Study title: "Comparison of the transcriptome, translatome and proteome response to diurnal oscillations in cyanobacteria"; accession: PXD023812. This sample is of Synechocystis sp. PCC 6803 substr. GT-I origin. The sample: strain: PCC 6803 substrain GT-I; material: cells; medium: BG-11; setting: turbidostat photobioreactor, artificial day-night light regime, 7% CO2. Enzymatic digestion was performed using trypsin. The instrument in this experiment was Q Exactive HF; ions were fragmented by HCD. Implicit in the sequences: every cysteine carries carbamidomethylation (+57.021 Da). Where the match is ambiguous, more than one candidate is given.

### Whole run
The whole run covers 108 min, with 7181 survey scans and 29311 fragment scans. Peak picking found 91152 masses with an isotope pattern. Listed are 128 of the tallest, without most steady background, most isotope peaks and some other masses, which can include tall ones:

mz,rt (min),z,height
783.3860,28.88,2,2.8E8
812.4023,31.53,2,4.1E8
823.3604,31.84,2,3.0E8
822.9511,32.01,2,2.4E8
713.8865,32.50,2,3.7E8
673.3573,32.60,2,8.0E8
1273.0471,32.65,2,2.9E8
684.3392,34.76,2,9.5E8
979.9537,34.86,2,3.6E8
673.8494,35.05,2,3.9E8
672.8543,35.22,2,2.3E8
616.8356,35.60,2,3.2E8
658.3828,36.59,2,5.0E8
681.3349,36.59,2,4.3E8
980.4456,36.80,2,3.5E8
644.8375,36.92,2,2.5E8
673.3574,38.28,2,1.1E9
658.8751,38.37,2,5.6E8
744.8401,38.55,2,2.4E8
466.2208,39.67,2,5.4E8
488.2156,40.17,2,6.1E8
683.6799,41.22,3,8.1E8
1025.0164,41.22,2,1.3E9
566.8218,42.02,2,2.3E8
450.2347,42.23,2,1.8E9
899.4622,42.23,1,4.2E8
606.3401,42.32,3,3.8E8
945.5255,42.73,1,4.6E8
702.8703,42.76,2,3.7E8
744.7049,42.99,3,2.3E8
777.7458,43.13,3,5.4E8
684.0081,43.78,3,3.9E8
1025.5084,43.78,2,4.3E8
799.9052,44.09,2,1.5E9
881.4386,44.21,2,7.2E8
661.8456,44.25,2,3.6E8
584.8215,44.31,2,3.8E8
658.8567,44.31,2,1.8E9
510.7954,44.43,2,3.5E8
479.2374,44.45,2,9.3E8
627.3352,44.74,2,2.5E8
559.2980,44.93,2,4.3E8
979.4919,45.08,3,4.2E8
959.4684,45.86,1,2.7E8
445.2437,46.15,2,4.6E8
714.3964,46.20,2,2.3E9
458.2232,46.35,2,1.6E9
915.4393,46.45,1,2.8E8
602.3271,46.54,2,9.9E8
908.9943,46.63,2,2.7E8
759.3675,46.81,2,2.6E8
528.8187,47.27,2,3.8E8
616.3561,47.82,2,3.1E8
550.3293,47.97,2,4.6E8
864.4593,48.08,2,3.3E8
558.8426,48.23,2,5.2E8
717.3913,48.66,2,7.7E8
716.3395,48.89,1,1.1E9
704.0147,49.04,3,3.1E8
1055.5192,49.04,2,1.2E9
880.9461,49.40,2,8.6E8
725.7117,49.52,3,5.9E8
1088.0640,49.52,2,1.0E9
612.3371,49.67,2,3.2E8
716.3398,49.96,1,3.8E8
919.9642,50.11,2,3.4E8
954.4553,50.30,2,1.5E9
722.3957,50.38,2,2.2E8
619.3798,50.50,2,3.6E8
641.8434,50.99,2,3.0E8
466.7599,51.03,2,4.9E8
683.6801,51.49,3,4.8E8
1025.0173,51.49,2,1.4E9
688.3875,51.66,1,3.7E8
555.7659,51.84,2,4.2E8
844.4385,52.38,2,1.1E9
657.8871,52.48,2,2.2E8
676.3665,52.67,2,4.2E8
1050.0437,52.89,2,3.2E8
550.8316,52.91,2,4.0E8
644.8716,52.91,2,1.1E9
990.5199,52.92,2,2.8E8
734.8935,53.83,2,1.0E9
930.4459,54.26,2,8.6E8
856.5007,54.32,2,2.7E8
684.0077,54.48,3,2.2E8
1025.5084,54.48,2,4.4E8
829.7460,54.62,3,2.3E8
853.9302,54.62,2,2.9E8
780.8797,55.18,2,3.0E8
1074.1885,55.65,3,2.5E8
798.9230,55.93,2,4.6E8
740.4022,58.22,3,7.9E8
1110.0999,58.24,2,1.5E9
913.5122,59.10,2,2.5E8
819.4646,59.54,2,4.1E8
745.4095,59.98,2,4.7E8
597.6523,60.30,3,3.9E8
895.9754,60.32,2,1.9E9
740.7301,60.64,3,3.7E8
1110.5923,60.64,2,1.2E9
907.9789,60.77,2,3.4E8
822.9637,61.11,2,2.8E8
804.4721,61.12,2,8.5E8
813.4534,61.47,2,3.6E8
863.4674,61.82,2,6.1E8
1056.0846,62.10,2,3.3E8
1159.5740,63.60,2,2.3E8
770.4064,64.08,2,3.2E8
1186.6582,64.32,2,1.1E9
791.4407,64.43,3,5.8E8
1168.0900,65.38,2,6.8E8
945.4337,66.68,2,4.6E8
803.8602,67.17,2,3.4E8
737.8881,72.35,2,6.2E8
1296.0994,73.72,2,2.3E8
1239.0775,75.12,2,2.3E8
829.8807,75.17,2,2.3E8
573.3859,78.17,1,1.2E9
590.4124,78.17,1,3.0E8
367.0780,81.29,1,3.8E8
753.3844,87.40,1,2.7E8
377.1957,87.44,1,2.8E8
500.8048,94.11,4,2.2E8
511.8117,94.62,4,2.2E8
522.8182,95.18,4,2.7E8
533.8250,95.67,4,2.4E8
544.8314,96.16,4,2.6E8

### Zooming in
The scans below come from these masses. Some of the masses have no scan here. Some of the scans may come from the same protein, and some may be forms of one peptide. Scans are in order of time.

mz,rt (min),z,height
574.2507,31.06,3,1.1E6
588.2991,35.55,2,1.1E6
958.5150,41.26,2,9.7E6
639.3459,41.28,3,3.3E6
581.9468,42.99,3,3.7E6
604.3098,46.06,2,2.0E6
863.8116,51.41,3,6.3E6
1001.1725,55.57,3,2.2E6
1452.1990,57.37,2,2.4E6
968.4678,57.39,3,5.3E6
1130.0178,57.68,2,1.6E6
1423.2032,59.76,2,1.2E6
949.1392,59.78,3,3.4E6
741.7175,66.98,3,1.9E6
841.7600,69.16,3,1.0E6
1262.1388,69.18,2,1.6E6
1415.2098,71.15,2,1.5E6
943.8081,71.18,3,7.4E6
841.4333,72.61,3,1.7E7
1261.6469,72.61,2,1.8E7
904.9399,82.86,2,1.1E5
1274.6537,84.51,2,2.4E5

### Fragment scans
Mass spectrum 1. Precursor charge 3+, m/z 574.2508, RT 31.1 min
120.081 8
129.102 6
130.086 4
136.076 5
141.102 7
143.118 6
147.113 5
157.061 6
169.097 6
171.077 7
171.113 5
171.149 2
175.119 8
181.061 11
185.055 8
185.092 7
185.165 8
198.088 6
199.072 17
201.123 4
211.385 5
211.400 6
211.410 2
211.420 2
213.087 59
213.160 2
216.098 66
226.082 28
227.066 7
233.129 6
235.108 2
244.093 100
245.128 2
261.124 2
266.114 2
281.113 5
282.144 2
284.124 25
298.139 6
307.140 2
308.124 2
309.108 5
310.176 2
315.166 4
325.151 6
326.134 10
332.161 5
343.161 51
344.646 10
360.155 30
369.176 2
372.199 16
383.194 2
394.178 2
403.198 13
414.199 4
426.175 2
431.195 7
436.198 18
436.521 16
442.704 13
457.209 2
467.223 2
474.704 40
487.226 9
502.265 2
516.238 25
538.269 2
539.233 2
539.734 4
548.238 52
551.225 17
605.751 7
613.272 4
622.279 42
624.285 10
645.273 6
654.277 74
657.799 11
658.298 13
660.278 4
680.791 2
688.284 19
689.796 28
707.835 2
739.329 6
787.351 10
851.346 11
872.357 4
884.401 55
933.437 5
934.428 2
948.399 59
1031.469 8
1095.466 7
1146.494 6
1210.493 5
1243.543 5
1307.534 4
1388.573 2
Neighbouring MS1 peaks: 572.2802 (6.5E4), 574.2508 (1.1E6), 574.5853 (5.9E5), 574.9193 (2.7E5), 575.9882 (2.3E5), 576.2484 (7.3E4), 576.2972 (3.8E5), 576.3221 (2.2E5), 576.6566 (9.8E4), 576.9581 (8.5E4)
Match: NEVAPDFPYHDGGM[+15.9949]R
Confidence in the match: very strong
Source protein: Sll1785 protein (sll1785, P73600)
Labelled peaks: 120.081 immonium F | 136.076 immonium Y | 141.102 int(AP-CO) | 143.118 int(VA-CO) | 169.097 int(AP) | 171.113 int(VA) | 175.119 y1 | 185.092 int(PD-CO) | 213.087 int(PD) | 216.098 a2 | 226.082 b2-H2O | 227.066 b2-NH3 | 233.129 int(PY-CO) | 244.093 b2 | 245.128 int(FP) | 261.124 int(PY) | 284.124 int(APD) | 315.166 a3 | 325.151 b3-H2O | 326.134 b3-NH3 | 343.161 b3 | 344.646 y6 2+ | 360.155 int(PDF) | 372.199 y4-CH4SO | 383.194 int(VAPD) | 394.178 y7-CH4SO 2+ | 414.199 b4 | 426.175 y7 2+ | 431.195 int(APDF) | 436.198 y4 | 442.704 y8-CH4SO 2+ | 457.209 int(PDFP) | 474.704 y8 2+ | 487.226 y5-CH4SO | 516.238 y9-CH4SO 2+ | 539.233 y9-H2O 2+ | 548.238 y9 2+ | 551.225 y5 | 605.751 y10 2+ | 622.279 y11-CH4SO 2+ | 624.285 y6-CH4SO | 645.273 y11-H2O 2+ | 654.277 y11 2+ | 657.799 y12-CH4SO 2+ | 658.298 y12-CH4SO 2+ iso1 | 680.791 y12-H2O 2+ | 688.284 y6 | 689.796 y12 2+ | 739.329 y13 2+ | 787.351 y7-CH4SO | 851.346 y7 | 884.401 y8-CH4SO | 948.399 y8 | 1031.469 y9-CH4SO | 1095.466 y9 | 1146.494 y10-CH4SO | 1210.493 y10 | 1243.543 y11-CH4SO

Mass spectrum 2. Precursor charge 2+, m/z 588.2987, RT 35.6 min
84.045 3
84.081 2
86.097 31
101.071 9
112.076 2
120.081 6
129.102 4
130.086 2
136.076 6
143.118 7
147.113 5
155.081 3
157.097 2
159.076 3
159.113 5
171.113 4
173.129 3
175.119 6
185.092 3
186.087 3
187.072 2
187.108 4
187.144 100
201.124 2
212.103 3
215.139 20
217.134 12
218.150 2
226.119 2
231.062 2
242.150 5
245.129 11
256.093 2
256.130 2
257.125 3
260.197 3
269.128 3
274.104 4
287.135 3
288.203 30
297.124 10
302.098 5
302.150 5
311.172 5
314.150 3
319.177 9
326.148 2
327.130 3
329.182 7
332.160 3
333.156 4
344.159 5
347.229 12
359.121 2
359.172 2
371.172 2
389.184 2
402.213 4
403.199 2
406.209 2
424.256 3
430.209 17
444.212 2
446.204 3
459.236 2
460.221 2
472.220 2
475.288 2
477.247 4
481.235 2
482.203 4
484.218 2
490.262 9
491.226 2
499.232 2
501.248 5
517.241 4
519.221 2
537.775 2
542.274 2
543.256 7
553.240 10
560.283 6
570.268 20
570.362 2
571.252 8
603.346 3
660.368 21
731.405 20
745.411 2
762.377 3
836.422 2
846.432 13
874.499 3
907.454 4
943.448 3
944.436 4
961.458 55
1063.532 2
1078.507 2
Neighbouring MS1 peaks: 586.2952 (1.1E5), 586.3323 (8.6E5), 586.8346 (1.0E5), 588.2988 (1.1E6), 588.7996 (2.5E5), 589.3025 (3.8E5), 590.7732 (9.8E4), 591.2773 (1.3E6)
Match: TLN[+0.9840]N[+0.9840]AGISDIR
Confidence in the match: very strong
Source protein: Small ribosomal subunit protein uS3 (rpsC, P73314)
Labelled peaks: 86.097 immonium L/I | 143.118 int(GI-CO) | 159.076 int(N[+0.9840]A-CO) | 171.113 int(GI) | 173.129 int(IS-CO) | 175.119 y1 | 187.072 int(N[+0.9840]A) | 187.144 a2 | 201.124 int(IS) | 215.139 b2 | 231.062 int(N[+0.9840]N[+0.9840]) | 242.150 int(AGI) | 288.203 y2 | 302.098 int(N[+0.9840]N[+0.9840]A) | 329.182 int(AGIS) | 359.121 int(N[+0.9840]N[+0.9840]AG) | 481.235 y9 2+ | 490.262 y4 | 537.775 y10 2+ | 603.346 y5 | 660.368 y6 | 731.405 y7 | 846.432 y8 | 943.448 y9-H2O | 944.436 y9-NH3 | 961.458 y9

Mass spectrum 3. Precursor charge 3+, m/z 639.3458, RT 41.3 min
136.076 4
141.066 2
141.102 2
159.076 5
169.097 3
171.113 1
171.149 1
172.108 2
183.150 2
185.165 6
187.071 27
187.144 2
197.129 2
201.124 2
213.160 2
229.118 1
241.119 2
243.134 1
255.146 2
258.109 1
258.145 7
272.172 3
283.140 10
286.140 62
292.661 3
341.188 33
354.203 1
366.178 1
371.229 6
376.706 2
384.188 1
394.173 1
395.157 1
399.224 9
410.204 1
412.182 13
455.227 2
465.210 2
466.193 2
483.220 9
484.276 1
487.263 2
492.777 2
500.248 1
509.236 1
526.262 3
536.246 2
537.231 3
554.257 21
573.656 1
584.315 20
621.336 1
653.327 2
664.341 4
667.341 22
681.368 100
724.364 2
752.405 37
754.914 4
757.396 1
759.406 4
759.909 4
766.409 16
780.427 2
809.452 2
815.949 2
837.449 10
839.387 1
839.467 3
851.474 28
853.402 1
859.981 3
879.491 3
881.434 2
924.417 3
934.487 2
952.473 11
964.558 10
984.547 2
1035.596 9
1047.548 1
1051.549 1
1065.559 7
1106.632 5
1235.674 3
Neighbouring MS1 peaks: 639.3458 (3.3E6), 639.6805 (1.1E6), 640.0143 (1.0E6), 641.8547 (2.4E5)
Match: GEVIPGQEAAIVAPPSQPR
Confidence in the match: very strong
Source protein: Small ribosomal subunit protein uS3 (rpsC, P73314)
Labelled peaks: 141.102 int(AP-CO) | 159.076 a2 | 169.097 int(AP) | 171.113 int(VA) | 185.165 int(VI-CO) | 187.071 b2 | 201.124 int(EV-CO) | 213.160 int(VI) | 229.118 int(EV) | 255.146 y2-NH3 | 258.109 int(QE) | 258.145 a3 | 272.172 y2 | 283.140 int(PGQ) | 286.140 b3 | 292.661 y5 2+ | 341.188 y6 2+ | 371.229 a4 | 376.706 y7 2+ | 399.224 b4 | 410.204 int(PPSQ) | 412.182 int(PGQE) | 483.220 int(PGQEA) | 487.263 y4 | 554.257 int(PGQEAA) | 584.315 y5 | 752.405 y7 | 759.406 y15 2+ | 759.909 y15 2+ iso1 | 815.949 y16 2+ | 851.474 y8 | 881.434 b9 | 952.473 b10 | 964.558 y9 | 1035.596 y10 | 1047.548 b11-H2O | 1065.559 b11 | 1106.632 y11 | 1235.674 b13

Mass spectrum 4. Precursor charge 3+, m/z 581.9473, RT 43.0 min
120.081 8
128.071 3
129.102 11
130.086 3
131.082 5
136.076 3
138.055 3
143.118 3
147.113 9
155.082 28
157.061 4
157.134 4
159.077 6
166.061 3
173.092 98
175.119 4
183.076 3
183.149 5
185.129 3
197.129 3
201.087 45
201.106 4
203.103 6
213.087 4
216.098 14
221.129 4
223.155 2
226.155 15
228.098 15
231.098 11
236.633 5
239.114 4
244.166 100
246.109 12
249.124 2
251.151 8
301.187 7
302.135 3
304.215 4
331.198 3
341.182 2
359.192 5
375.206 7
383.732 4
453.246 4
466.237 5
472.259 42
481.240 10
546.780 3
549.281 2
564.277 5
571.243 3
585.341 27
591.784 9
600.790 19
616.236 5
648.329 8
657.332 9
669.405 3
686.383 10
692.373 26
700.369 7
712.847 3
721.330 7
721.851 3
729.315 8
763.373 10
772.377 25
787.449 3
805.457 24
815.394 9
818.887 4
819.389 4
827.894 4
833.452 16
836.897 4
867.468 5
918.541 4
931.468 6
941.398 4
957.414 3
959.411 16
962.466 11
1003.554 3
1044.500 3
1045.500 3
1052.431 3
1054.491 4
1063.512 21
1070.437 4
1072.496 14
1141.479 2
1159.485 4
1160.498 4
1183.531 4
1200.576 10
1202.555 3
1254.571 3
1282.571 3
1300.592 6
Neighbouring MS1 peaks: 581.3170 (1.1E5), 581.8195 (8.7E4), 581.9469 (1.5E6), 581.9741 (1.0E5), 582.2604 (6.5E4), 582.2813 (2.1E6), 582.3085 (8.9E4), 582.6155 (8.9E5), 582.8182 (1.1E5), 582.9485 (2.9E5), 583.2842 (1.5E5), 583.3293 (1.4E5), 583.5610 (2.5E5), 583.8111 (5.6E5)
Match: AETEIHTFDDIPMPK
Confidence in the match: very strong
Source protein: Sll1785 protein (sll1785, P73600)
Labelled peaks: 120.081 immonium F | 129.102 y1-H2O | 130.086 y1-NH3 | 147.113 y1 | 173.092 a2 | 183.076 b2-H2O | 201.087 b2 | 203.103 int(ET-CO) | 213.087 int(ET-H2O) | 221.129 int(TF-CO) | 223.155 int(IH-CO) | 226.155 y2-H2O | 231.098 int(ET) | 236.633 y4 2+ | 239.114 int(HT) | 244.166 y2 | 249.124 int(TF) | 251.151 int(IH) | 302.135 b3 | 375.206 y3 | 472.259 y4 | 481.240 int(TEIH) | 571.243 b10-H2O 2+ | 585.341 y5 | 591.784 y10-H2O 2+ | 600.790 y10 2+ | 648.329 y11-H2O 2+ | 657.332 y11 2+ | 700.369 y6 | 712.847 y12-H2O 2+ | 721.851 y12 2+ | 763.373 y13-H2O 2+ | 772.377 y13 2+ | 815.394 y7 | 827.894 y14-H2O 2+ | 836.897 y14 2+ | 962.466 y8 | 1045.500 y9-H2O | 1063.512 y9 | 1141.479 b10-H2O | 1159.485 b10 | 1160.498 b10 iso1 | 1200.576 y10 | 1254.571 b11-H2O

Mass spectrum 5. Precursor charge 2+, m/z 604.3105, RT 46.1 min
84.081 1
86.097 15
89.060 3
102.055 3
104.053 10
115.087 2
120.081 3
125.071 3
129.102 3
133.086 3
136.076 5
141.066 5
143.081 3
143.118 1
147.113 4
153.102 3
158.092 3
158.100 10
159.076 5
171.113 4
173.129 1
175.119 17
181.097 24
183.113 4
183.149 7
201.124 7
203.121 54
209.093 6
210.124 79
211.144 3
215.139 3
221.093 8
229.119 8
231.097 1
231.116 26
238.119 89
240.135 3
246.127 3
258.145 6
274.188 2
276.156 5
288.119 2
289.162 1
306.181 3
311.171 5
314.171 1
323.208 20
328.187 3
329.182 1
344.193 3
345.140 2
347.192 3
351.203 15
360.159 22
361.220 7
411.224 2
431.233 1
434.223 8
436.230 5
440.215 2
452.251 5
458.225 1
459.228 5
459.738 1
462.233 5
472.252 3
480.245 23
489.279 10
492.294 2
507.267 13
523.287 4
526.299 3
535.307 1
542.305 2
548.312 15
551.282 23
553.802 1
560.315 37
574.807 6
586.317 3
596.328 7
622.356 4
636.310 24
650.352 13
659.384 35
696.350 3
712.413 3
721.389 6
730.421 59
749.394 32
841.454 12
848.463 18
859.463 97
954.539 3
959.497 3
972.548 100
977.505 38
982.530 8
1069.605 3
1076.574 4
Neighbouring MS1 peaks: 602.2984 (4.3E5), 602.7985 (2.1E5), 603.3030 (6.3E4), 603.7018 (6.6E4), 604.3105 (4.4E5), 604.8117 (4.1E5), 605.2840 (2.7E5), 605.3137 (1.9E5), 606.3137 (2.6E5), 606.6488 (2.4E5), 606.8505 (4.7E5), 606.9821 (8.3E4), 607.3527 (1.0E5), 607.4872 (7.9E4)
Match: MVEVIEAFNR
Confidence in the match: very strong
Source protein: Sll1785 protein (sll1785, P73600)
Labelled peaks: 86.097 immonium L/I | 102.055 immonium E | 104.053 immonium M | 120.081 immonium F | 158.092 y1-NH3 | 175.119 y1 | 203.121 a2 | 231.116 b2 | 289.162 y2 | 314.171 int(IEA) | 328.187 int(VEV) | 360.159 b3 | 431.233 a4 | 436.230 y3 | 459.228 b4 | 507.267 y4 | 636.310 y5 | 749.394 y6 | 848.463 y7 | 959.497 y8-H2O | 977.505 y8 | 1076.574 y9

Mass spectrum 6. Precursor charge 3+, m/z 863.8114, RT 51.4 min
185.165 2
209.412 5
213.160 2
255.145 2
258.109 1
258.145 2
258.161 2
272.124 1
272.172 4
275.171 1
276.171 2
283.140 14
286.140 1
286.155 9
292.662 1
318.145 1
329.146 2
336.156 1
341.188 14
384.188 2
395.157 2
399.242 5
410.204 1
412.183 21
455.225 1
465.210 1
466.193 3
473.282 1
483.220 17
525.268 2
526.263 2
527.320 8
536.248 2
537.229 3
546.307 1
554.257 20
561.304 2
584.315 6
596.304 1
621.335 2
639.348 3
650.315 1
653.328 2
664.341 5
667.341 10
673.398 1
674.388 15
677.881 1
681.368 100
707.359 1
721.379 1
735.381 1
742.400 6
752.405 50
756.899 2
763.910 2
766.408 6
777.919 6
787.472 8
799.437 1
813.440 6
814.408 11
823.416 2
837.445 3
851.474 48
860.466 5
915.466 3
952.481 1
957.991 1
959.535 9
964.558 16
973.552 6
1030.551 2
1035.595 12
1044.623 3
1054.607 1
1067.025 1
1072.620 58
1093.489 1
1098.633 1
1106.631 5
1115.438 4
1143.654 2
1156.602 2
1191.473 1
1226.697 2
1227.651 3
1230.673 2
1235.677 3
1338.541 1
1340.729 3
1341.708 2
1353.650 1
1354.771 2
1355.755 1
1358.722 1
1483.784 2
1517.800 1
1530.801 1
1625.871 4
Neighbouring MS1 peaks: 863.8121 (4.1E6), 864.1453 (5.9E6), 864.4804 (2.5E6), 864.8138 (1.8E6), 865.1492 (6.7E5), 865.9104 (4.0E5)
Relative to scan 3, the neutral mass is about 673.40 Da heavier. Recurring here: scan 3's y5, y5 2+, y6 2+, y7, y8, y9, y10 and y11. Shifted by that mass: that scan's b2 to 860.466 (b7 here), b3 to 959.535 (b8 here), b4 to 1072.620 (b9 here), b10 to 1625.871 (b15 here).
Match: VWIFKGEVIPGQEAAIVAPPSQPR
Confidence in the match: very strong
Source protein: Small ribosomal subunit protein uS3 (rpsC, P73314)
Labelled peaks: 185.165 int(VI-CO) | 213.160 int(VI) | 255.145 y2-NH3 | 258.109 int(QE) | 258.161 a2 | 272.124 int(EAA) | 272.172 y2 | 276.171 int(FK) | 283.140 int(PGQ) | 286.140 int(GEV) | 286.155 b2 | 292.662 y5 2+ | 329.146 int(QEA) | 341.188 y6 2+ | 399.242 b3 | 410.204 int(PPSQ) | 412.183 int(PGQE) | 483.220 int(PGQEA) | 546.307 b4 | 554.257 int(PGQEAA) | 584.315 y5 | 664.341 y6-NH3 | 677.881 b12 2+ | 681.368 y6 | 735.381 y7-NH3 | 742.400 b13 2+ | 752.405 y7 | 777.919 b14 2+ | 813.440 b15 2+ | 851.474 y8 | 860.466 b7 | 959.535 b8 | 964.558 y9 | 1035.595 y10 | 1044.623 a9 | 1054.607 b9-H2O | 1072.620 b9 | 1106.631 y11 | 1226.697 b11 | 1235.677 y12 | 1483.784 b13 | 1517.800 y15 | 1625.871 b15

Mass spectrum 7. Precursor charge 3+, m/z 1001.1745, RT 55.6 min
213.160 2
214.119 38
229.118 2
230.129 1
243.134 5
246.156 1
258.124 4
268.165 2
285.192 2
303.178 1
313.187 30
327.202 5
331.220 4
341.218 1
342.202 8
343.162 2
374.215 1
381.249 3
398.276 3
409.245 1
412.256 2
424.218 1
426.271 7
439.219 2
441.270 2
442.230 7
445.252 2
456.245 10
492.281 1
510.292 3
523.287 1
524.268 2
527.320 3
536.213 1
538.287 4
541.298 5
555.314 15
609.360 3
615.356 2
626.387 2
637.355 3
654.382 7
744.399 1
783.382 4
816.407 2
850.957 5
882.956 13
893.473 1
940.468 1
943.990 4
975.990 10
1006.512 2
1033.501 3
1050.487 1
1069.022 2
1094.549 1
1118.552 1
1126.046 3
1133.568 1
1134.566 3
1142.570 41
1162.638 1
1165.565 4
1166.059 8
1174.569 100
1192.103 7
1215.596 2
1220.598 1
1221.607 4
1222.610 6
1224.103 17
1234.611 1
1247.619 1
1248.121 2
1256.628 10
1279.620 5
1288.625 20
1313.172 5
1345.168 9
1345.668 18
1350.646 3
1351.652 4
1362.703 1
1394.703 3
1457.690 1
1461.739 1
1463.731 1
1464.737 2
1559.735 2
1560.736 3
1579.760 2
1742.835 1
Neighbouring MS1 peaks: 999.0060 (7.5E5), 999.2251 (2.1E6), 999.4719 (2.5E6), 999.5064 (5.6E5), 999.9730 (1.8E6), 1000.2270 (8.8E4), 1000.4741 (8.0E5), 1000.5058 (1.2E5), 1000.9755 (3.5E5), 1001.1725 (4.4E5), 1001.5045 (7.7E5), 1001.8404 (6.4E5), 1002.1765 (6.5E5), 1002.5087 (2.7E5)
Match: VNVIEVPNADADAALM[+15.9949]AEYIGQQLERR
Confidence in the match: very strong
Source protein: Small ribosomal subunit protein uS3 (rpsC, P73314)
Labelled peaks: 213.160 int(VI) | 214.119 b2 | 229.118 int(EV) | 243.134 int(IE) | 285.192 a3 | 313.187 b3 | 327.202 int(NVI) | 331.220 y2 | 342.202 y5-H2O 2+ | 398.276 a4 | 409.245 b4-NH3 | 426.271 b4 | 441.270 int(VIEV) | 456.245 int(NVIE) | 527.320 a5 | 538.287 b5-NH3 | 555.314 b5 | 626.387 a6 | 637.355 b6-NH3 | 654.382 b6 | 850.957 y15-CH4SO 2+ | 882.956 y15 2+ | 940.468 y16 2+ | 943.990 y17-CH4SO 2+ | 975.990 y17 2+ | 1033.501 y18 2+ | 1069.022 y19 2+ | 1126.046 y20 2+ | 1142.570 y21-CH4SO 2+ | 1162.638 y9 | 1165.565 y21-H2O 2+ | 1166.059 y21-NH3 2+ | 1174.569 y21 2+ | 1192.103 y22-CH4SO 2+ | 1215.596 y22-NH3 2+ | 1224.103 y22 2+ | 1256.628 y23-CH4SO 2+ | 1279.620 y23-H2O 2+ | 1288.625 y23 2+ | 1313.172 y24-CH4SO 2+ | 1345.168 y24 2+ | 1345.668 y24 2+ iso1 | 1362.703 y11 | 1394.703 y25 2+

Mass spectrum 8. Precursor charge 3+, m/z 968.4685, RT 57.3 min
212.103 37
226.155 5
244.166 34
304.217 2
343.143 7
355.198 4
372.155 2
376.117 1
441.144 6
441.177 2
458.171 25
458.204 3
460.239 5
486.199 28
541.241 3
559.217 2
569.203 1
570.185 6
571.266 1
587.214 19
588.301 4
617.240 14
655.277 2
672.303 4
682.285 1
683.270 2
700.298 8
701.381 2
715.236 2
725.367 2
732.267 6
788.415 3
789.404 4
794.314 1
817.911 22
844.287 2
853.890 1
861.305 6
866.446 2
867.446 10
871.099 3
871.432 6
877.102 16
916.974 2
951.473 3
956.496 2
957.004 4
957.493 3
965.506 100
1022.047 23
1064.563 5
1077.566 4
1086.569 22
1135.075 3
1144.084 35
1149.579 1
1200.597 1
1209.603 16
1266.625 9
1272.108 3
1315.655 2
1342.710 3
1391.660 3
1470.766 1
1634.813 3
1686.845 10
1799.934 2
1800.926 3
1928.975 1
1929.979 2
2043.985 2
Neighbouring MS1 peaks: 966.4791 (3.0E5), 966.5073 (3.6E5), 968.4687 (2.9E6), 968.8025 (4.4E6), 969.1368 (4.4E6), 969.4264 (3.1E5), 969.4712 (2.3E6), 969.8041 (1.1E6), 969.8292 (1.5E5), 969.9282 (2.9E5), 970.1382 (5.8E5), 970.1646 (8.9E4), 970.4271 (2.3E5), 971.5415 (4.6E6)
Match: [-17.0265]-QYPNMDELPVVGGAGRGDLYSIQSEPK
Confidence in the match: very strong
Source protein: Sll1785 protein (sll1785, P73600)
Labelled peaks: 212.103 int(PN) | 226.155 y2-H2O | 244.166 y2 | 343.143 int(PNM) | 355.198 y3-H2O | 372.155 b3 | 376.117 int(MDE) | 458.171 int(PNMD) | 458.204 a4 | 460.239 y4 | 486.199 b4 | 587.214 int(PNMDE) | 588.301 y5 | 617.240 b5 | 700.298 int(PNMDEL) | 701.381 y6 | 715.236 b6-NH3 | 725.367 y13 2+ | 732.267 b6 | 788.415 y7 | 789.404 y15 2+ | 817.911 y16 2+ | 844.287 b7-NH3 | 861.305 b7 | 867.446 y17 2+ | 877.102 y25 3+ | 916.974 y18 2+ | 951.473 y8 | 956.496 y19-H2O 2+ | 957.004 y19-H2O 2+ iso1 | 965.506 y19 2+ | 1022.047 y20 2+ | 1064.563 y9 | 1077.566 y21-H2O 2+ | 1086.569 y21 2+ | 1135.075 y22-H2O 2+ | 1144.084 y22 2+ | 1200.597 y23-H2O 2+ | 1209.603 y23 2+ | 1266.625 y24 2+ | 1634.813 y16

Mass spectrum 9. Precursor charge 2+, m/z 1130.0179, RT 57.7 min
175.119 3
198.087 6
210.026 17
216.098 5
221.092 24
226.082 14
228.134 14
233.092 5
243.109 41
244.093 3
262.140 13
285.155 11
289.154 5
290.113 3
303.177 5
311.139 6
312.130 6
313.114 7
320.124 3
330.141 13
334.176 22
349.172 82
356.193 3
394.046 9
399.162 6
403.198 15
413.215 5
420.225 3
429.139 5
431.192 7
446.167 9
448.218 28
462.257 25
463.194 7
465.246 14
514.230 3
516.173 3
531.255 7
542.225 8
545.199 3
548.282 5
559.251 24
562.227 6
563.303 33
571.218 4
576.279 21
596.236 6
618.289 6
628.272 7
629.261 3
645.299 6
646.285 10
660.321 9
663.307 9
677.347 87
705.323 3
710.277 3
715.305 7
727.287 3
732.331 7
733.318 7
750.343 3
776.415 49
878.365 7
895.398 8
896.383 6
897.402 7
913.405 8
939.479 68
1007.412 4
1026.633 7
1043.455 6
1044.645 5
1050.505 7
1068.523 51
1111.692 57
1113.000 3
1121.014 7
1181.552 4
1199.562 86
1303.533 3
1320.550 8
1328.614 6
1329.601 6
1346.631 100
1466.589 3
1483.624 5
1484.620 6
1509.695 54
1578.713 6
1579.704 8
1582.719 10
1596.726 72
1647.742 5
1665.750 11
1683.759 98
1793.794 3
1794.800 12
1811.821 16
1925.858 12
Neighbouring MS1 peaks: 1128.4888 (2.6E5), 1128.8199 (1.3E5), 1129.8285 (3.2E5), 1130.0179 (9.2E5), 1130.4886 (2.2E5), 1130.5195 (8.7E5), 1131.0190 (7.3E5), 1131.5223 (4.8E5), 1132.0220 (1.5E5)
Match: YGINQSSYFMEYVNTISDK
Confidence in the match: very strong
Source protein: Sll1785 protein (sll1785, P73600)
Labelled peaks: 198.087 int(QS-H2O) | 216.098 int(QS) | 221.092 b2 | 228.134 int(IN) | 243.109 int(NQ) | 262.140 y2 | 285.155 int(GIN) | 311.139 int(YF) | 312.130 int(NQS-H2O) | 330.141 int(NQS) | 334.176 b3 | 349.172 y3 | 356.193 int(INQ) | 413.215 int(GINQ) | 420.225 a4 | 431.192 b4-NH3 | 448.218 b4 | 462.257 y4 | 548.282 a5 | 559.251 b5-NH3 | 563.303 y5 | 576.279 b5 | 645.299 b6-H2O | 646.285 b6-NH3 | 660.321 y6-NH3 | 663.307 b6 | 677.347 y6 | 732.331 b7-H2O | 733.318 b7-NH3 | 750.343 b7 | 776.415 y7 | 895.398 b8-H2O | 896.383 b8-NH3 | 897.402 y15-H2O 2+ | 913.405 b8 | 939.479 y8 | 1043.455 b9-NH3 | 1050.505 y9-H2O | 1068.523 y9 | 1121.014 precursor-H2O 2+ | 1181.552 y10-H2O | 1199.562 y10 | 1303.533 b11-NH3 | 1320.550 b11 | 1328.614 y11-H2O | 1329.601 y11-NH3 | 1346.631 y11 | 1466.589 b12-NH3 | 1483.624 b12 | 1484.620 b12 iso1 | 1509.695 y12 | 1578.713 y13-H2O | 1579.704 y13-NH3 | 1596.726 y13 | 1665.750 y14-H2O | 1683.759 y14 | 1793.794 y15-H2O | 1794.800 y15-NH3 | 1811.821 y15 | 1925.858 y16

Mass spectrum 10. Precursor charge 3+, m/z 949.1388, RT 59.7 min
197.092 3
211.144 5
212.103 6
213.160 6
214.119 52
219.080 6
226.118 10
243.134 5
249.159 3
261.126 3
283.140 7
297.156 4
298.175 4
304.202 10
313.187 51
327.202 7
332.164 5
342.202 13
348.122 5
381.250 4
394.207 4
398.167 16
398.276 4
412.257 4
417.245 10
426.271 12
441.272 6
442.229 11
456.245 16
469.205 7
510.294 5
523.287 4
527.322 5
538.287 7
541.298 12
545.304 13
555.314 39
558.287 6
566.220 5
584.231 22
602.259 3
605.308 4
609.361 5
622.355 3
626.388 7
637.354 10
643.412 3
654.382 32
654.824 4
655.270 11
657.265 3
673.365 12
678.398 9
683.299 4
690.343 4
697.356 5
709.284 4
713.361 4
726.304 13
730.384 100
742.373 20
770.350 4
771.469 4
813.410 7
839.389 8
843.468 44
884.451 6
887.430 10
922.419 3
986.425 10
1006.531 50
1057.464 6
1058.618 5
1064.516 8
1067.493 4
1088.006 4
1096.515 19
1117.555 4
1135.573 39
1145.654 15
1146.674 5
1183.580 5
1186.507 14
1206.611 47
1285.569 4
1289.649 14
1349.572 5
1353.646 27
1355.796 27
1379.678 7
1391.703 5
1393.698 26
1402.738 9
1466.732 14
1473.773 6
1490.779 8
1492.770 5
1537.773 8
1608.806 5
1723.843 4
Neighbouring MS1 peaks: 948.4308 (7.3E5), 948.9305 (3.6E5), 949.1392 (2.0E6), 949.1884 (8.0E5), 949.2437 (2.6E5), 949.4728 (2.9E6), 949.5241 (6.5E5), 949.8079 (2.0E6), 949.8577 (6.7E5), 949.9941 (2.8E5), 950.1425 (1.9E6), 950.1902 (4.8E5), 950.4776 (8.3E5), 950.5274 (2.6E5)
Against scan 7, the neutral mass is about 156.11 Da lighter. Shared peaks include that scan's b2, b3, b4, b5 and b6. Moved by the same mass, divided by the ion's charge: scan 7's y9 to 1006.531 (y8 here), y11 to 1206.611 (y10 here), y21 2+ to 1096.515 (y20 2+ here).
Match: VNVIEVPNADADAALM[+15.9949]AEYIGQQLER
Confidence in the match: very strong
Source protein: Small ribosomal subunit protein uS3 (rpsC, P73314)
Labelled peaks: 197.092 b2-NH3 | 212.103 int(PN) | 213.160 int(VI) | 214.119 b2 | 219.080 int(M[+15.9949]A) | 243.134 int(IE) | 261.126 int(LM[+15.9949]) | 283.140 int(PNA) | 313.187 b3 | 327.202 int(NVI) | 332.164 int(ALM[+15.9949]) | 342.202 int(VIE) | 348.122 int(M[+15.9949]AE) | 398.167 int(PNAD) | 398.276 a4 | 417.245 y3 | 426.271 b4 | 441.272 int(VIEV) | 456.245 int(NVIE) | 469.205 int(PNADA) | 527.322 a5 | 538.287 b5-NH3 | 545.304 y4 | 555.314 b5 | 584.231 int(PNADAD) | 626.388 a6 | 637.354 b6-NH3 | 654.382 b6 | 673.365 y5 | 713.361 y6-NH3 | 730.384 y6 | 843.468 y7 | 1006.531 y8 | 1064.516 y20-CH4SO 2+ | 1088.006 y20-NH3 2+ | 1096.515 y20 2+ | 1117.555 y9-H2O | 1135.573 y9 | 1206.611 y10 | 1289.649 y11-CH4SO | 1353.646 y11 | 1379.678 b14 | 1402.738 y12-CH4SO | 1466.732 y12 | 1473.773 y13-CH4SO | 1492.770 b15 | 1537.773 y13 | 1608.806 y14 | 1723.843 y15

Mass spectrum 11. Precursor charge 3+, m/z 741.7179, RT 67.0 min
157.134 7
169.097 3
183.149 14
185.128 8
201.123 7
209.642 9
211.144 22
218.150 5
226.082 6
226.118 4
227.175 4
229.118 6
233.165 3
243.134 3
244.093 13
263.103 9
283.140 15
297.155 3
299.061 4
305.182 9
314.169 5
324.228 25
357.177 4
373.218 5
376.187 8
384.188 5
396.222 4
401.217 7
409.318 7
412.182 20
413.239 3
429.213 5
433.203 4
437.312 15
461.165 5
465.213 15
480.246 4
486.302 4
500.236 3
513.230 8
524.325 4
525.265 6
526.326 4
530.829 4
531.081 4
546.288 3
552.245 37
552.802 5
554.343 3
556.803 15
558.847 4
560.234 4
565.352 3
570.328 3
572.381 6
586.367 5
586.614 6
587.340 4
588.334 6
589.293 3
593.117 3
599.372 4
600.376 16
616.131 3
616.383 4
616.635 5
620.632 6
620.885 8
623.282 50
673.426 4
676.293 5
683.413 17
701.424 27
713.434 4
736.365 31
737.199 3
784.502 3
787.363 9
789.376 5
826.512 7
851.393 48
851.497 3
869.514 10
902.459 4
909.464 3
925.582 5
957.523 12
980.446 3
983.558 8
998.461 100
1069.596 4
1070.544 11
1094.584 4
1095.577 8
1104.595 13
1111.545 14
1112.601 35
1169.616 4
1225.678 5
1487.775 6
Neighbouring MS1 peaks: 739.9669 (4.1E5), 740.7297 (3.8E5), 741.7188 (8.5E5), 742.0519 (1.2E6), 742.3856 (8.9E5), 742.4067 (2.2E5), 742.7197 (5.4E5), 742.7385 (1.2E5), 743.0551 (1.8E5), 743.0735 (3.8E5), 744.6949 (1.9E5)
Match: PLLIYTPANEIFDIASCSAK
Confidence in the match: very strong
Source protein: Sll1785 protein (sll1785, P73600)
Labelled peaks: 157.134 int(IA-CO) | 169.097 int(PA) | 183.149 a2 | 185.128 int(IA) | 201.123 y2-NH3 | 211.144 b2 | 218.150 y2 | 226.082 int(NE-H2O) | 227.175 int(LL) | 229.118 int(DI) | 243.134 int(EI) | 244.093 int(NE) | 263.103 int(FD) | 283.140 int(PAN) | 305.182 y3 | 324.228 b3 | 357.177 int(NEI) | 376.187 int(IFD) | 384.188 int(TPAN) | 409.318 a4 | 412.182 int(PANE) | 437.312 b4 | 465.213 y4 | 525.265 int(PANEI) | 552.245 y5 | 572.381 a5 | 600.376 b5 | 623.282 y6 | 673.426 a6 | 683.413 b6-H2O | 701.424 b6 | 736.365 y7 | 851.393 y8 | 851.497 b8-H2O | 869.514 b8 | 980.446 y9-H2O | 983.558 b9 | 998.461 y9 | 1094.584 b10-H2O | 1095.577 b10-NH3 | 1111.545 y10 | 1112.601 b10 | 1225.678 b11 | 1487.775 b13

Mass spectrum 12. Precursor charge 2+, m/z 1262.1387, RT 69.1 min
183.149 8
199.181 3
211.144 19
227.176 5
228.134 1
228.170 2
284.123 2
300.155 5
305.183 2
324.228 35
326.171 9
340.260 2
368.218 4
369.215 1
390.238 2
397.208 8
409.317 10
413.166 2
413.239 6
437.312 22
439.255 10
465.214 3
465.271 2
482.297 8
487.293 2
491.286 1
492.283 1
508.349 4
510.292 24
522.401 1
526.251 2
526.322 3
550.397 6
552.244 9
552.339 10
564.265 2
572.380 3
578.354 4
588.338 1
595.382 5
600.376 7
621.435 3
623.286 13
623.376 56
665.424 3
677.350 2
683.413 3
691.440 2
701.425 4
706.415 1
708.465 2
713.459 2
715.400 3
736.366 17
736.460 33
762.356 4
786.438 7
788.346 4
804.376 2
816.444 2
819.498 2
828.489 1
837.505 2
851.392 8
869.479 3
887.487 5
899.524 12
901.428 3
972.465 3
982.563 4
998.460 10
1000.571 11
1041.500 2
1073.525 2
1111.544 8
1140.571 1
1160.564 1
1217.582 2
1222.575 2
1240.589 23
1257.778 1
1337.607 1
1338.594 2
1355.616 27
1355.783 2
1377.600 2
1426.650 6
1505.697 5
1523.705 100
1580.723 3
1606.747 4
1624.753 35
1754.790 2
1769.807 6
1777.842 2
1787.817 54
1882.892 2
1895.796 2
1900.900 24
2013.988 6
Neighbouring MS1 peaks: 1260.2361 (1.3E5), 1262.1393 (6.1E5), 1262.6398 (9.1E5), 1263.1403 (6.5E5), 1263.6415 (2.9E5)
Relative to scan 11, the neutral mass is about 300.13 Da heavier. Recurring here: that scan's y3, y4, y5, y6, y7, y8, y9 and y10.
Match: LADPLLIYTPAN[+0.9840]EIFDIASCSAK
Confidence in the match: very strong
Source protein: Sll1785 protein (sll1785, P73600)
Labelled peaks: 183.149 int(PL-CO) | 199.181 int(LL-CO) | 211.144 int(PL) | 227.176 int(LL) | 284.123 int(ADP) | 300.155 b3 | 305.183 y3 | 324.228 int(PLL) | 326.171 int(DPL) | 340.260 int(LLI) | 369.215 a4 | 390.238 int(LIY) | 397.208 b4 | 413.166 int(PAN[+0.9840]E) | 437.312 int(PLLI) | 439.255 int(DPLL) | 465.214 y4 | 482.297 a5 | 491.286 int(LIYT) | 492.283 b5-H2O | 510.292 b5 | 526.251 int(PAN[+0.9840]EI) | 552.244 y5 | 595.382 a6 | 600.376 int(PLLIY) | 623.286 y6 | 623.376 b6 | 701.425 int(PLLIYT) | 708.465 a7 | 736.366 y7 | 736.460 b7 | 762.356 y14 2+ | 851.392 y8 | 899.524 b8 | 982.563 b9-H2O | 998.460 y9 | 1000.571 b9 | 1111.544 y10 | 1222.575 y11-H2O | 1240.589 y11 | 1337.607 y12-H2O | 1338.594 y12-NH3 | 1355.616 y12 | 1426.650 y13 | 1505.697 y14-H2O | 1523.705 y14 | 1606.747 y15-H2O | 1624.753 y15 | 1769.807 y16-H2O | 1787.817 y16 | 1882.892 y17-H2O | 1900.900 y17 | 2013.988 y18

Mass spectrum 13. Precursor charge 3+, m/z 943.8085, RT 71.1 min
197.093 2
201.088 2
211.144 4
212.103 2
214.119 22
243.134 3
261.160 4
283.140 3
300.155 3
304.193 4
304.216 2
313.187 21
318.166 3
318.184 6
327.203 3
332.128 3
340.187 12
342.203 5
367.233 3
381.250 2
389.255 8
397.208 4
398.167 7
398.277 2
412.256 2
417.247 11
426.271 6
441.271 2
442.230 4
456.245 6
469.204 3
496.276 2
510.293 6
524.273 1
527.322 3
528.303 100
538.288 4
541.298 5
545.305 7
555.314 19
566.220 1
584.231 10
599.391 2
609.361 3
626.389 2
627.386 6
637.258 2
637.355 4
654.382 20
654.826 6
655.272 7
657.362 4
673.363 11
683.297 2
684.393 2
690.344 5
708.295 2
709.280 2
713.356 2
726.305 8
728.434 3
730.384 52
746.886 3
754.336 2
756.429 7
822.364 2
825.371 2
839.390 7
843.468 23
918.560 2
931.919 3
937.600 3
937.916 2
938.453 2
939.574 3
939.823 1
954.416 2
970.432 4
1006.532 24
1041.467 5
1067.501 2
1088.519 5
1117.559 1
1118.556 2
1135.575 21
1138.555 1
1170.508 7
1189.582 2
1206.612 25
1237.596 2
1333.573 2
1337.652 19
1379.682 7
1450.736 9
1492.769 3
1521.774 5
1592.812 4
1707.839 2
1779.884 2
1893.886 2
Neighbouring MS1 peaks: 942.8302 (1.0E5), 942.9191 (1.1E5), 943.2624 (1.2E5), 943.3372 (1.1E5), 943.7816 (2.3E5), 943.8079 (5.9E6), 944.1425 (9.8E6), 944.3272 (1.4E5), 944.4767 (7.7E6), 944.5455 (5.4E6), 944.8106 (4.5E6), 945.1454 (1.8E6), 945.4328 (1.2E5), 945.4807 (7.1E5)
Against scan 10, this peptide measures about 15.99 Da lighter. Recurring here: that scan's y3, y4, y5, y6, y7, y8, y9 and y10. Shifted by that mass: that scan's y11 to 1337.652, y12 to 1450.736, y13 to 1521.774, y14 to 1592.812, y15 to 1707.839.
Match: VNVIEVPNADADAALMAEYIGQQLER
Confidence in the match: very strong
Source protein: Small ribosomal subunit protein uS3 (rpsC, P73314)
Labelled peaks: 197.093 b2-NH3 | 201.088 int(AE) | 212.103 int(PN) | 214.119 b2 | 243.134 int(IE) | 283.140 int(PNA) | 313.187 b3 | 327.203 int(NVI) | 332.128 int(MAE) | 342.203 int(VIE) | 398.167 int(PNAD) | 398.277 a4 | 417.247 y3 | 426.271 b4 | 441.271 int(VIEV) | 456.245 int(NVIE) | 469.204 int(PNADA) | 527.322 a5 | 538.288 b5-NH3 | 545.305 y4 | 555.314 b5 | 584.231 int(PNADAD) | 626.389 a6 | 637.355 b6-NH3 | 654.382 b6 | 673.363 y5 | 713.356 y6-NH3 | 730.384 y6 | 843.468 y7 | 938.453 y17-H2O 2+ | 1006.532 y8 | 1088.519 y20 2+ | 1117.559 y9-H2O | 1118.556 y9-NH3 | 1135.575 y9 | 1189.582 y10-NH3 | 1206.612 y10 | 1237.596 b12 | 1337.652 y11 | 1379.682 b14 | 1450.736 y12 | 1492.769 b15 | 1521.774 y13 | 1592.812 y14 | 1707.839 y15 | 1893.886 y17

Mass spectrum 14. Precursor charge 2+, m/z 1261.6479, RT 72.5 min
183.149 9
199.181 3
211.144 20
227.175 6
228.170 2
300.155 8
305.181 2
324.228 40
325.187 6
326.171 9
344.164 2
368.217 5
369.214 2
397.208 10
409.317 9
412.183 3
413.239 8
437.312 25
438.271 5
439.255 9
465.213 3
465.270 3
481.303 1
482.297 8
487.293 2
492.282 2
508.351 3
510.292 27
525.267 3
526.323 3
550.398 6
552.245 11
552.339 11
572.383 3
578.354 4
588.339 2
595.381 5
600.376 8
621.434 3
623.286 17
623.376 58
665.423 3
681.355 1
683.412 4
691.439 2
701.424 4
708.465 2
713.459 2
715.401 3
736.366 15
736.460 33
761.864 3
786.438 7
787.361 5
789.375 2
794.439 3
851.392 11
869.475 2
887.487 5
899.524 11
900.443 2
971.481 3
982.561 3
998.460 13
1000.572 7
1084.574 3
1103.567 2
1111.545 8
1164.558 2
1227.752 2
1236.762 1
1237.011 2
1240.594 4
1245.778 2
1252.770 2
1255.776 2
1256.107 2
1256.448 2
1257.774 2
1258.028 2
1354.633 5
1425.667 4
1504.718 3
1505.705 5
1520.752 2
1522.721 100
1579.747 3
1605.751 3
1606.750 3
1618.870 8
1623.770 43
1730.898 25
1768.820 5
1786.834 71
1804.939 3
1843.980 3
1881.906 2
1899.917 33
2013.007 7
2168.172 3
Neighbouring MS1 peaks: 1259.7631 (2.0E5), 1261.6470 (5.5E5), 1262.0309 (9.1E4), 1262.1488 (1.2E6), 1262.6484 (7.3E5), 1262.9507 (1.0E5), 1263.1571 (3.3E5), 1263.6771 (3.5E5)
Compared with scan 12, the neutral mass is about 0.98 Da lighter. The peaks in common include that scan's y4, y5, y6, y7, y8, y9, y10 and y11. Shifted by that mass, divided by the ion's charge: scan 12's y12 to 1354.633, y13 to 1425.667, y14 to 1522.721, y14 2+ to 761.864, y15 to 1623.770.
Match: LADPLLIYTPANEIFDIASCSAK
Confidence in the match: very strong
Source protein: Sll1785 protein (sll1785, P73600)
Labelled peaks: 183.149 int(PL-CO) | 199.181 int(LL-CO) | 211.144 int(PL) | 227.175 int(LL) | 300.155 b3 | 305.181 y3 | 324.228 int(PLL) | 326.171 int(DPL) | 369.214 a4 | 397.208 b4 | 412.183 int(PANE) | 437.312 int(PLLI) | 439.255 int(DPLL) | 465.213 y4 | 482.297 a5 | 492.282 b5-H2O | 510.292 b5 | 525.267 int(PANEI) | 552.245 y5 | 595.381 a6 | 600.376 int(PLLIY) | 623.286 y6 | 623.376 b6 | 701.424 int(PLLIYT) | 708.465 a7 | 736.366 y7 | 736.460 b7 | 761.864 y14 2+ | 851.392 y8 | 899.524 b8 | 982.561 b9-H2O | 998.460 y9 | 1000.572 b9 | 1103.567 y20-NH3 2+ | 1111.545 y10 | 1240.594 y11 | 1354.633 y12 | 1425.667 y13 | 1504.718 y14-H2O | 1505.705 y14-NH3 | 1522.721 y14 | 1605.751 y15-H2O | 1606.750 y15-NH3 | 1623.770 y15 | 1768.820 y16-H2O | 1786.834 y16 | 1881.906 y17-H2O | 1899.917 y17 | 2013.007 y18

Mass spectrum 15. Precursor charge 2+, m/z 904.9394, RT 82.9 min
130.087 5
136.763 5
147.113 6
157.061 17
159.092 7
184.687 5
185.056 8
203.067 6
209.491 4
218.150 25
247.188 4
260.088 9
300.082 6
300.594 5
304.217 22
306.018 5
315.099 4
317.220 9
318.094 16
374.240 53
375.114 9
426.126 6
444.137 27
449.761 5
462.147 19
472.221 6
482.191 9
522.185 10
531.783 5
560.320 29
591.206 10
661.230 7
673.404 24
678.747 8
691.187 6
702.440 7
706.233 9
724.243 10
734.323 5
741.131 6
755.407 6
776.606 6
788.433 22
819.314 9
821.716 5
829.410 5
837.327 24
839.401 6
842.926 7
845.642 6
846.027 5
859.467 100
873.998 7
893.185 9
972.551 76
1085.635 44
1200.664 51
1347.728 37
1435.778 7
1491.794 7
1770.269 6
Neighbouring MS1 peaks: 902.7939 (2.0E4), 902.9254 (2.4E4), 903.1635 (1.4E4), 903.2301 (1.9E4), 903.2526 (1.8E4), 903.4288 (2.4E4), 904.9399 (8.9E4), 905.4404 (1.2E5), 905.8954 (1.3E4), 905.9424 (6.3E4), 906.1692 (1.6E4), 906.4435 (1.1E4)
Match: N[+0.9840]SDGSFDLIADLWGVAK
Confidence in the match: very strong
Source protein: Slr0376 protein (slr0376, Q55590)
Labelled peaks: 130.087 y1-NH3 | 147.113 y1 | 159.092 immonium W | 185.056 b2-H2O | 203.067 b2 | 218.150 y2 | 260.088 int(SDG) | 300.082 b3-H2O | 317.220 y3 | 318.094 b3 | 374.240 y4 | 375.114 b4 | 444.137 b5-H2O | 462.147 b5 | 472.221 int(DLWG) | 560.320 y5 | 591.206 b6-H2O | 673.404 y6 | 706.233 b7-H2O | 724.243 b7 | 788.433 y7 | 819.314 b8-H2O | 837.327 b8 | 859.467 y8 | 972.551 y9 | 1085.635 y10 | 1200.664 y11 | 1347.728 y12 | 1491.794 y14

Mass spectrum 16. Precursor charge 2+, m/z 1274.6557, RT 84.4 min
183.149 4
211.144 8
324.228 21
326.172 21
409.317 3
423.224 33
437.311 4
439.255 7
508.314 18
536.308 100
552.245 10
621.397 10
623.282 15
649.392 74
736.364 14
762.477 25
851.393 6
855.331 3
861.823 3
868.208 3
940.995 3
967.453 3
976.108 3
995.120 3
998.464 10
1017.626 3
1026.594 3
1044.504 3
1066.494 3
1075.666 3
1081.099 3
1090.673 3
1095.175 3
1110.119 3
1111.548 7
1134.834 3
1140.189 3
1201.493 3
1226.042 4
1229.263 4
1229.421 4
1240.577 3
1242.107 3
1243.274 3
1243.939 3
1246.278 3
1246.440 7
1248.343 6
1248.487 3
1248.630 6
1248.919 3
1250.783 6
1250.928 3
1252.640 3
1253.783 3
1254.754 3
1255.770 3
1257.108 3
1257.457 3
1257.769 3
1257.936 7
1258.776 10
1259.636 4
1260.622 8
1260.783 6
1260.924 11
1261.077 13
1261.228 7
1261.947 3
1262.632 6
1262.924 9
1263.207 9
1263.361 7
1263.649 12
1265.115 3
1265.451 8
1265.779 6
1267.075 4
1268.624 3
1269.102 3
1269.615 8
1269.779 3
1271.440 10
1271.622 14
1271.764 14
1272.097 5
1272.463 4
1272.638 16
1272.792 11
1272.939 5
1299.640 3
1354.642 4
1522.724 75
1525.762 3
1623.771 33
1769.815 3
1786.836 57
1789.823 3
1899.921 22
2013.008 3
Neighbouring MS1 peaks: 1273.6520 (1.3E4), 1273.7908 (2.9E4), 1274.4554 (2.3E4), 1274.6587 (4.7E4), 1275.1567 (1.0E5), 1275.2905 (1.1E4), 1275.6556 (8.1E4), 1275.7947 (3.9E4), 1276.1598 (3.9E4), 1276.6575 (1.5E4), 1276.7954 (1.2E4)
Compared with scan 14, the neutral mass is about 26.02 Da heavier. Shared peaks include that scan's y9, y10, y12, y14, y15, y16, y17 and y18. Moved by the same mass: scan 14's b3 to 326.172, b4 to 423.224, b5 to 536.308, b6 to 649.392, b7 to 762.477.
Match: [+26.0157]-LADPLLIYTPANEIFDIASCSAK
Confidence in the match: strong
Source protein: Sll1785 protein (sll1785, P73600)
Labelled peaks: 183.149 a2 | 211.144 b2 | 324.228 int(PLL) | 326.172 b3 | 423.224 b4 | 437.311 int(PLLI) | 439.255 int(DPLL) | 508.314 a5 | 536.308 b5 | 552.245 y5 | 621.397 a6 | 623.282 y6 | 649.392 b6 | 736.364 y7 | 762.477 b7 | 851.393 y8 | 998.464 y9 | 1026.594 b9 | 1111.548 y10 | 1354.642 y12 | 1522.724 y14 | 1623.771 y15 | 1769.815 y16-NH3 | 1786.836 y16 | 1899.921 y17 | 2013.008 y18

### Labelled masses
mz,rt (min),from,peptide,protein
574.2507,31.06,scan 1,NEVAPDFPYHDGGM[+15.9949]R,Sll1785 protein (P73600)
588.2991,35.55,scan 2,TLN[+0.9840]N[+0.9840]AGISDIR,rpsC
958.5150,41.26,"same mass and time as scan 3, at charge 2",GEVIPGQEAAIVAPPSQPR,rpsC
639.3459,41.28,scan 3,GEVIPGQEAAIVAPPSQPR,rpsC
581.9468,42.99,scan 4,AETEIHTFDDIPMPK,Sll1785 protein (P73600)
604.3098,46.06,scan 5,MVEVIEAFNR,Sll1785 protein (P73600)
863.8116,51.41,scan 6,VWIFKGEVIPGQEAAIVAPPSQPR,rpsC
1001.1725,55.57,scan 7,VNVIEVPNADADAALM[+15.9949]AEYIGQQLERR,rpsC
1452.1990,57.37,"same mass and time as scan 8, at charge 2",[-17.0265]-QYPNMDELPVVGGAGRGDLYSIQSEPK,Sll1785 protein (P73600)
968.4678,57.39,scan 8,[-17.0265]-QYPNMDELPVVGGAGRGDLYSIQSEPK,Sll1785 protein (P73600)
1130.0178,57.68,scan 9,YGINQSSYFMEYVNTISDK,Sll1785 protein (P73600)
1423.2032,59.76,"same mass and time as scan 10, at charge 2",VNVIEVPNADADAALM[+15.9949]AEYIGQQLER,rpsC
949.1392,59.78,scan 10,VNVIEVPNADADAALM[+15.9949]AEYIGQQLER,rpsC
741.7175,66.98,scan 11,PLLIYTPANEIFDIASCSAK,Sll1785 protein (P73600)
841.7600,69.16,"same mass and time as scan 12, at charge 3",LADPLLIYTPAN[+0.9840]EIFDIASCSAK,Sll1785 protein (P73600)
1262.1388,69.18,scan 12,LADPLLIYTPAN[+0.9840]EIFDIASCSAK,Sll1785 protein (P73600)
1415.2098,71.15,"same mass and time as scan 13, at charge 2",VNVIEVPNADADAALMAEYIGQQLER,rpsC
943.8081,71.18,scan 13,VNVIEVPNADADAALMAEYIGQQLER,rpsC
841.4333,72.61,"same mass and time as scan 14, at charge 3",LADPLLIYTPANEIFDIASCSAK,Sll1785 protein (P73600)
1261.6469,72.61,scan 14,LADPLLIYTPANEIFDIASCSAK,Sll1785 protein (P73600)
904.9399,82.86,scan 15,N[+0.9840]SDGSFDLIADLWGVAK,Slr0376 protein (Q55590)
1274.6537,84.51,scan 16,[+26.0157]-LADPLLIYTPANEIFDIASCSAK,Sll1785 protein (P73600)

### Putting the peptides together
- Scans 1, 4, 5, 8, 9, 11, 12, 14 and 16: 7 peptides of Sll1785 protein (sll1785, P73600). These scans cover residues 31-68, 112-138, 168-182, 216-234 and 251-260 of its 268 residues.
- Scans 2, 3, 6, 7, 10 and 13: 5 peptides of Small ribosomal subunit protein uS3 (rpsC, P73314). These scans cover residues 46-56, 103-129 and 202-225 of its 240 residues.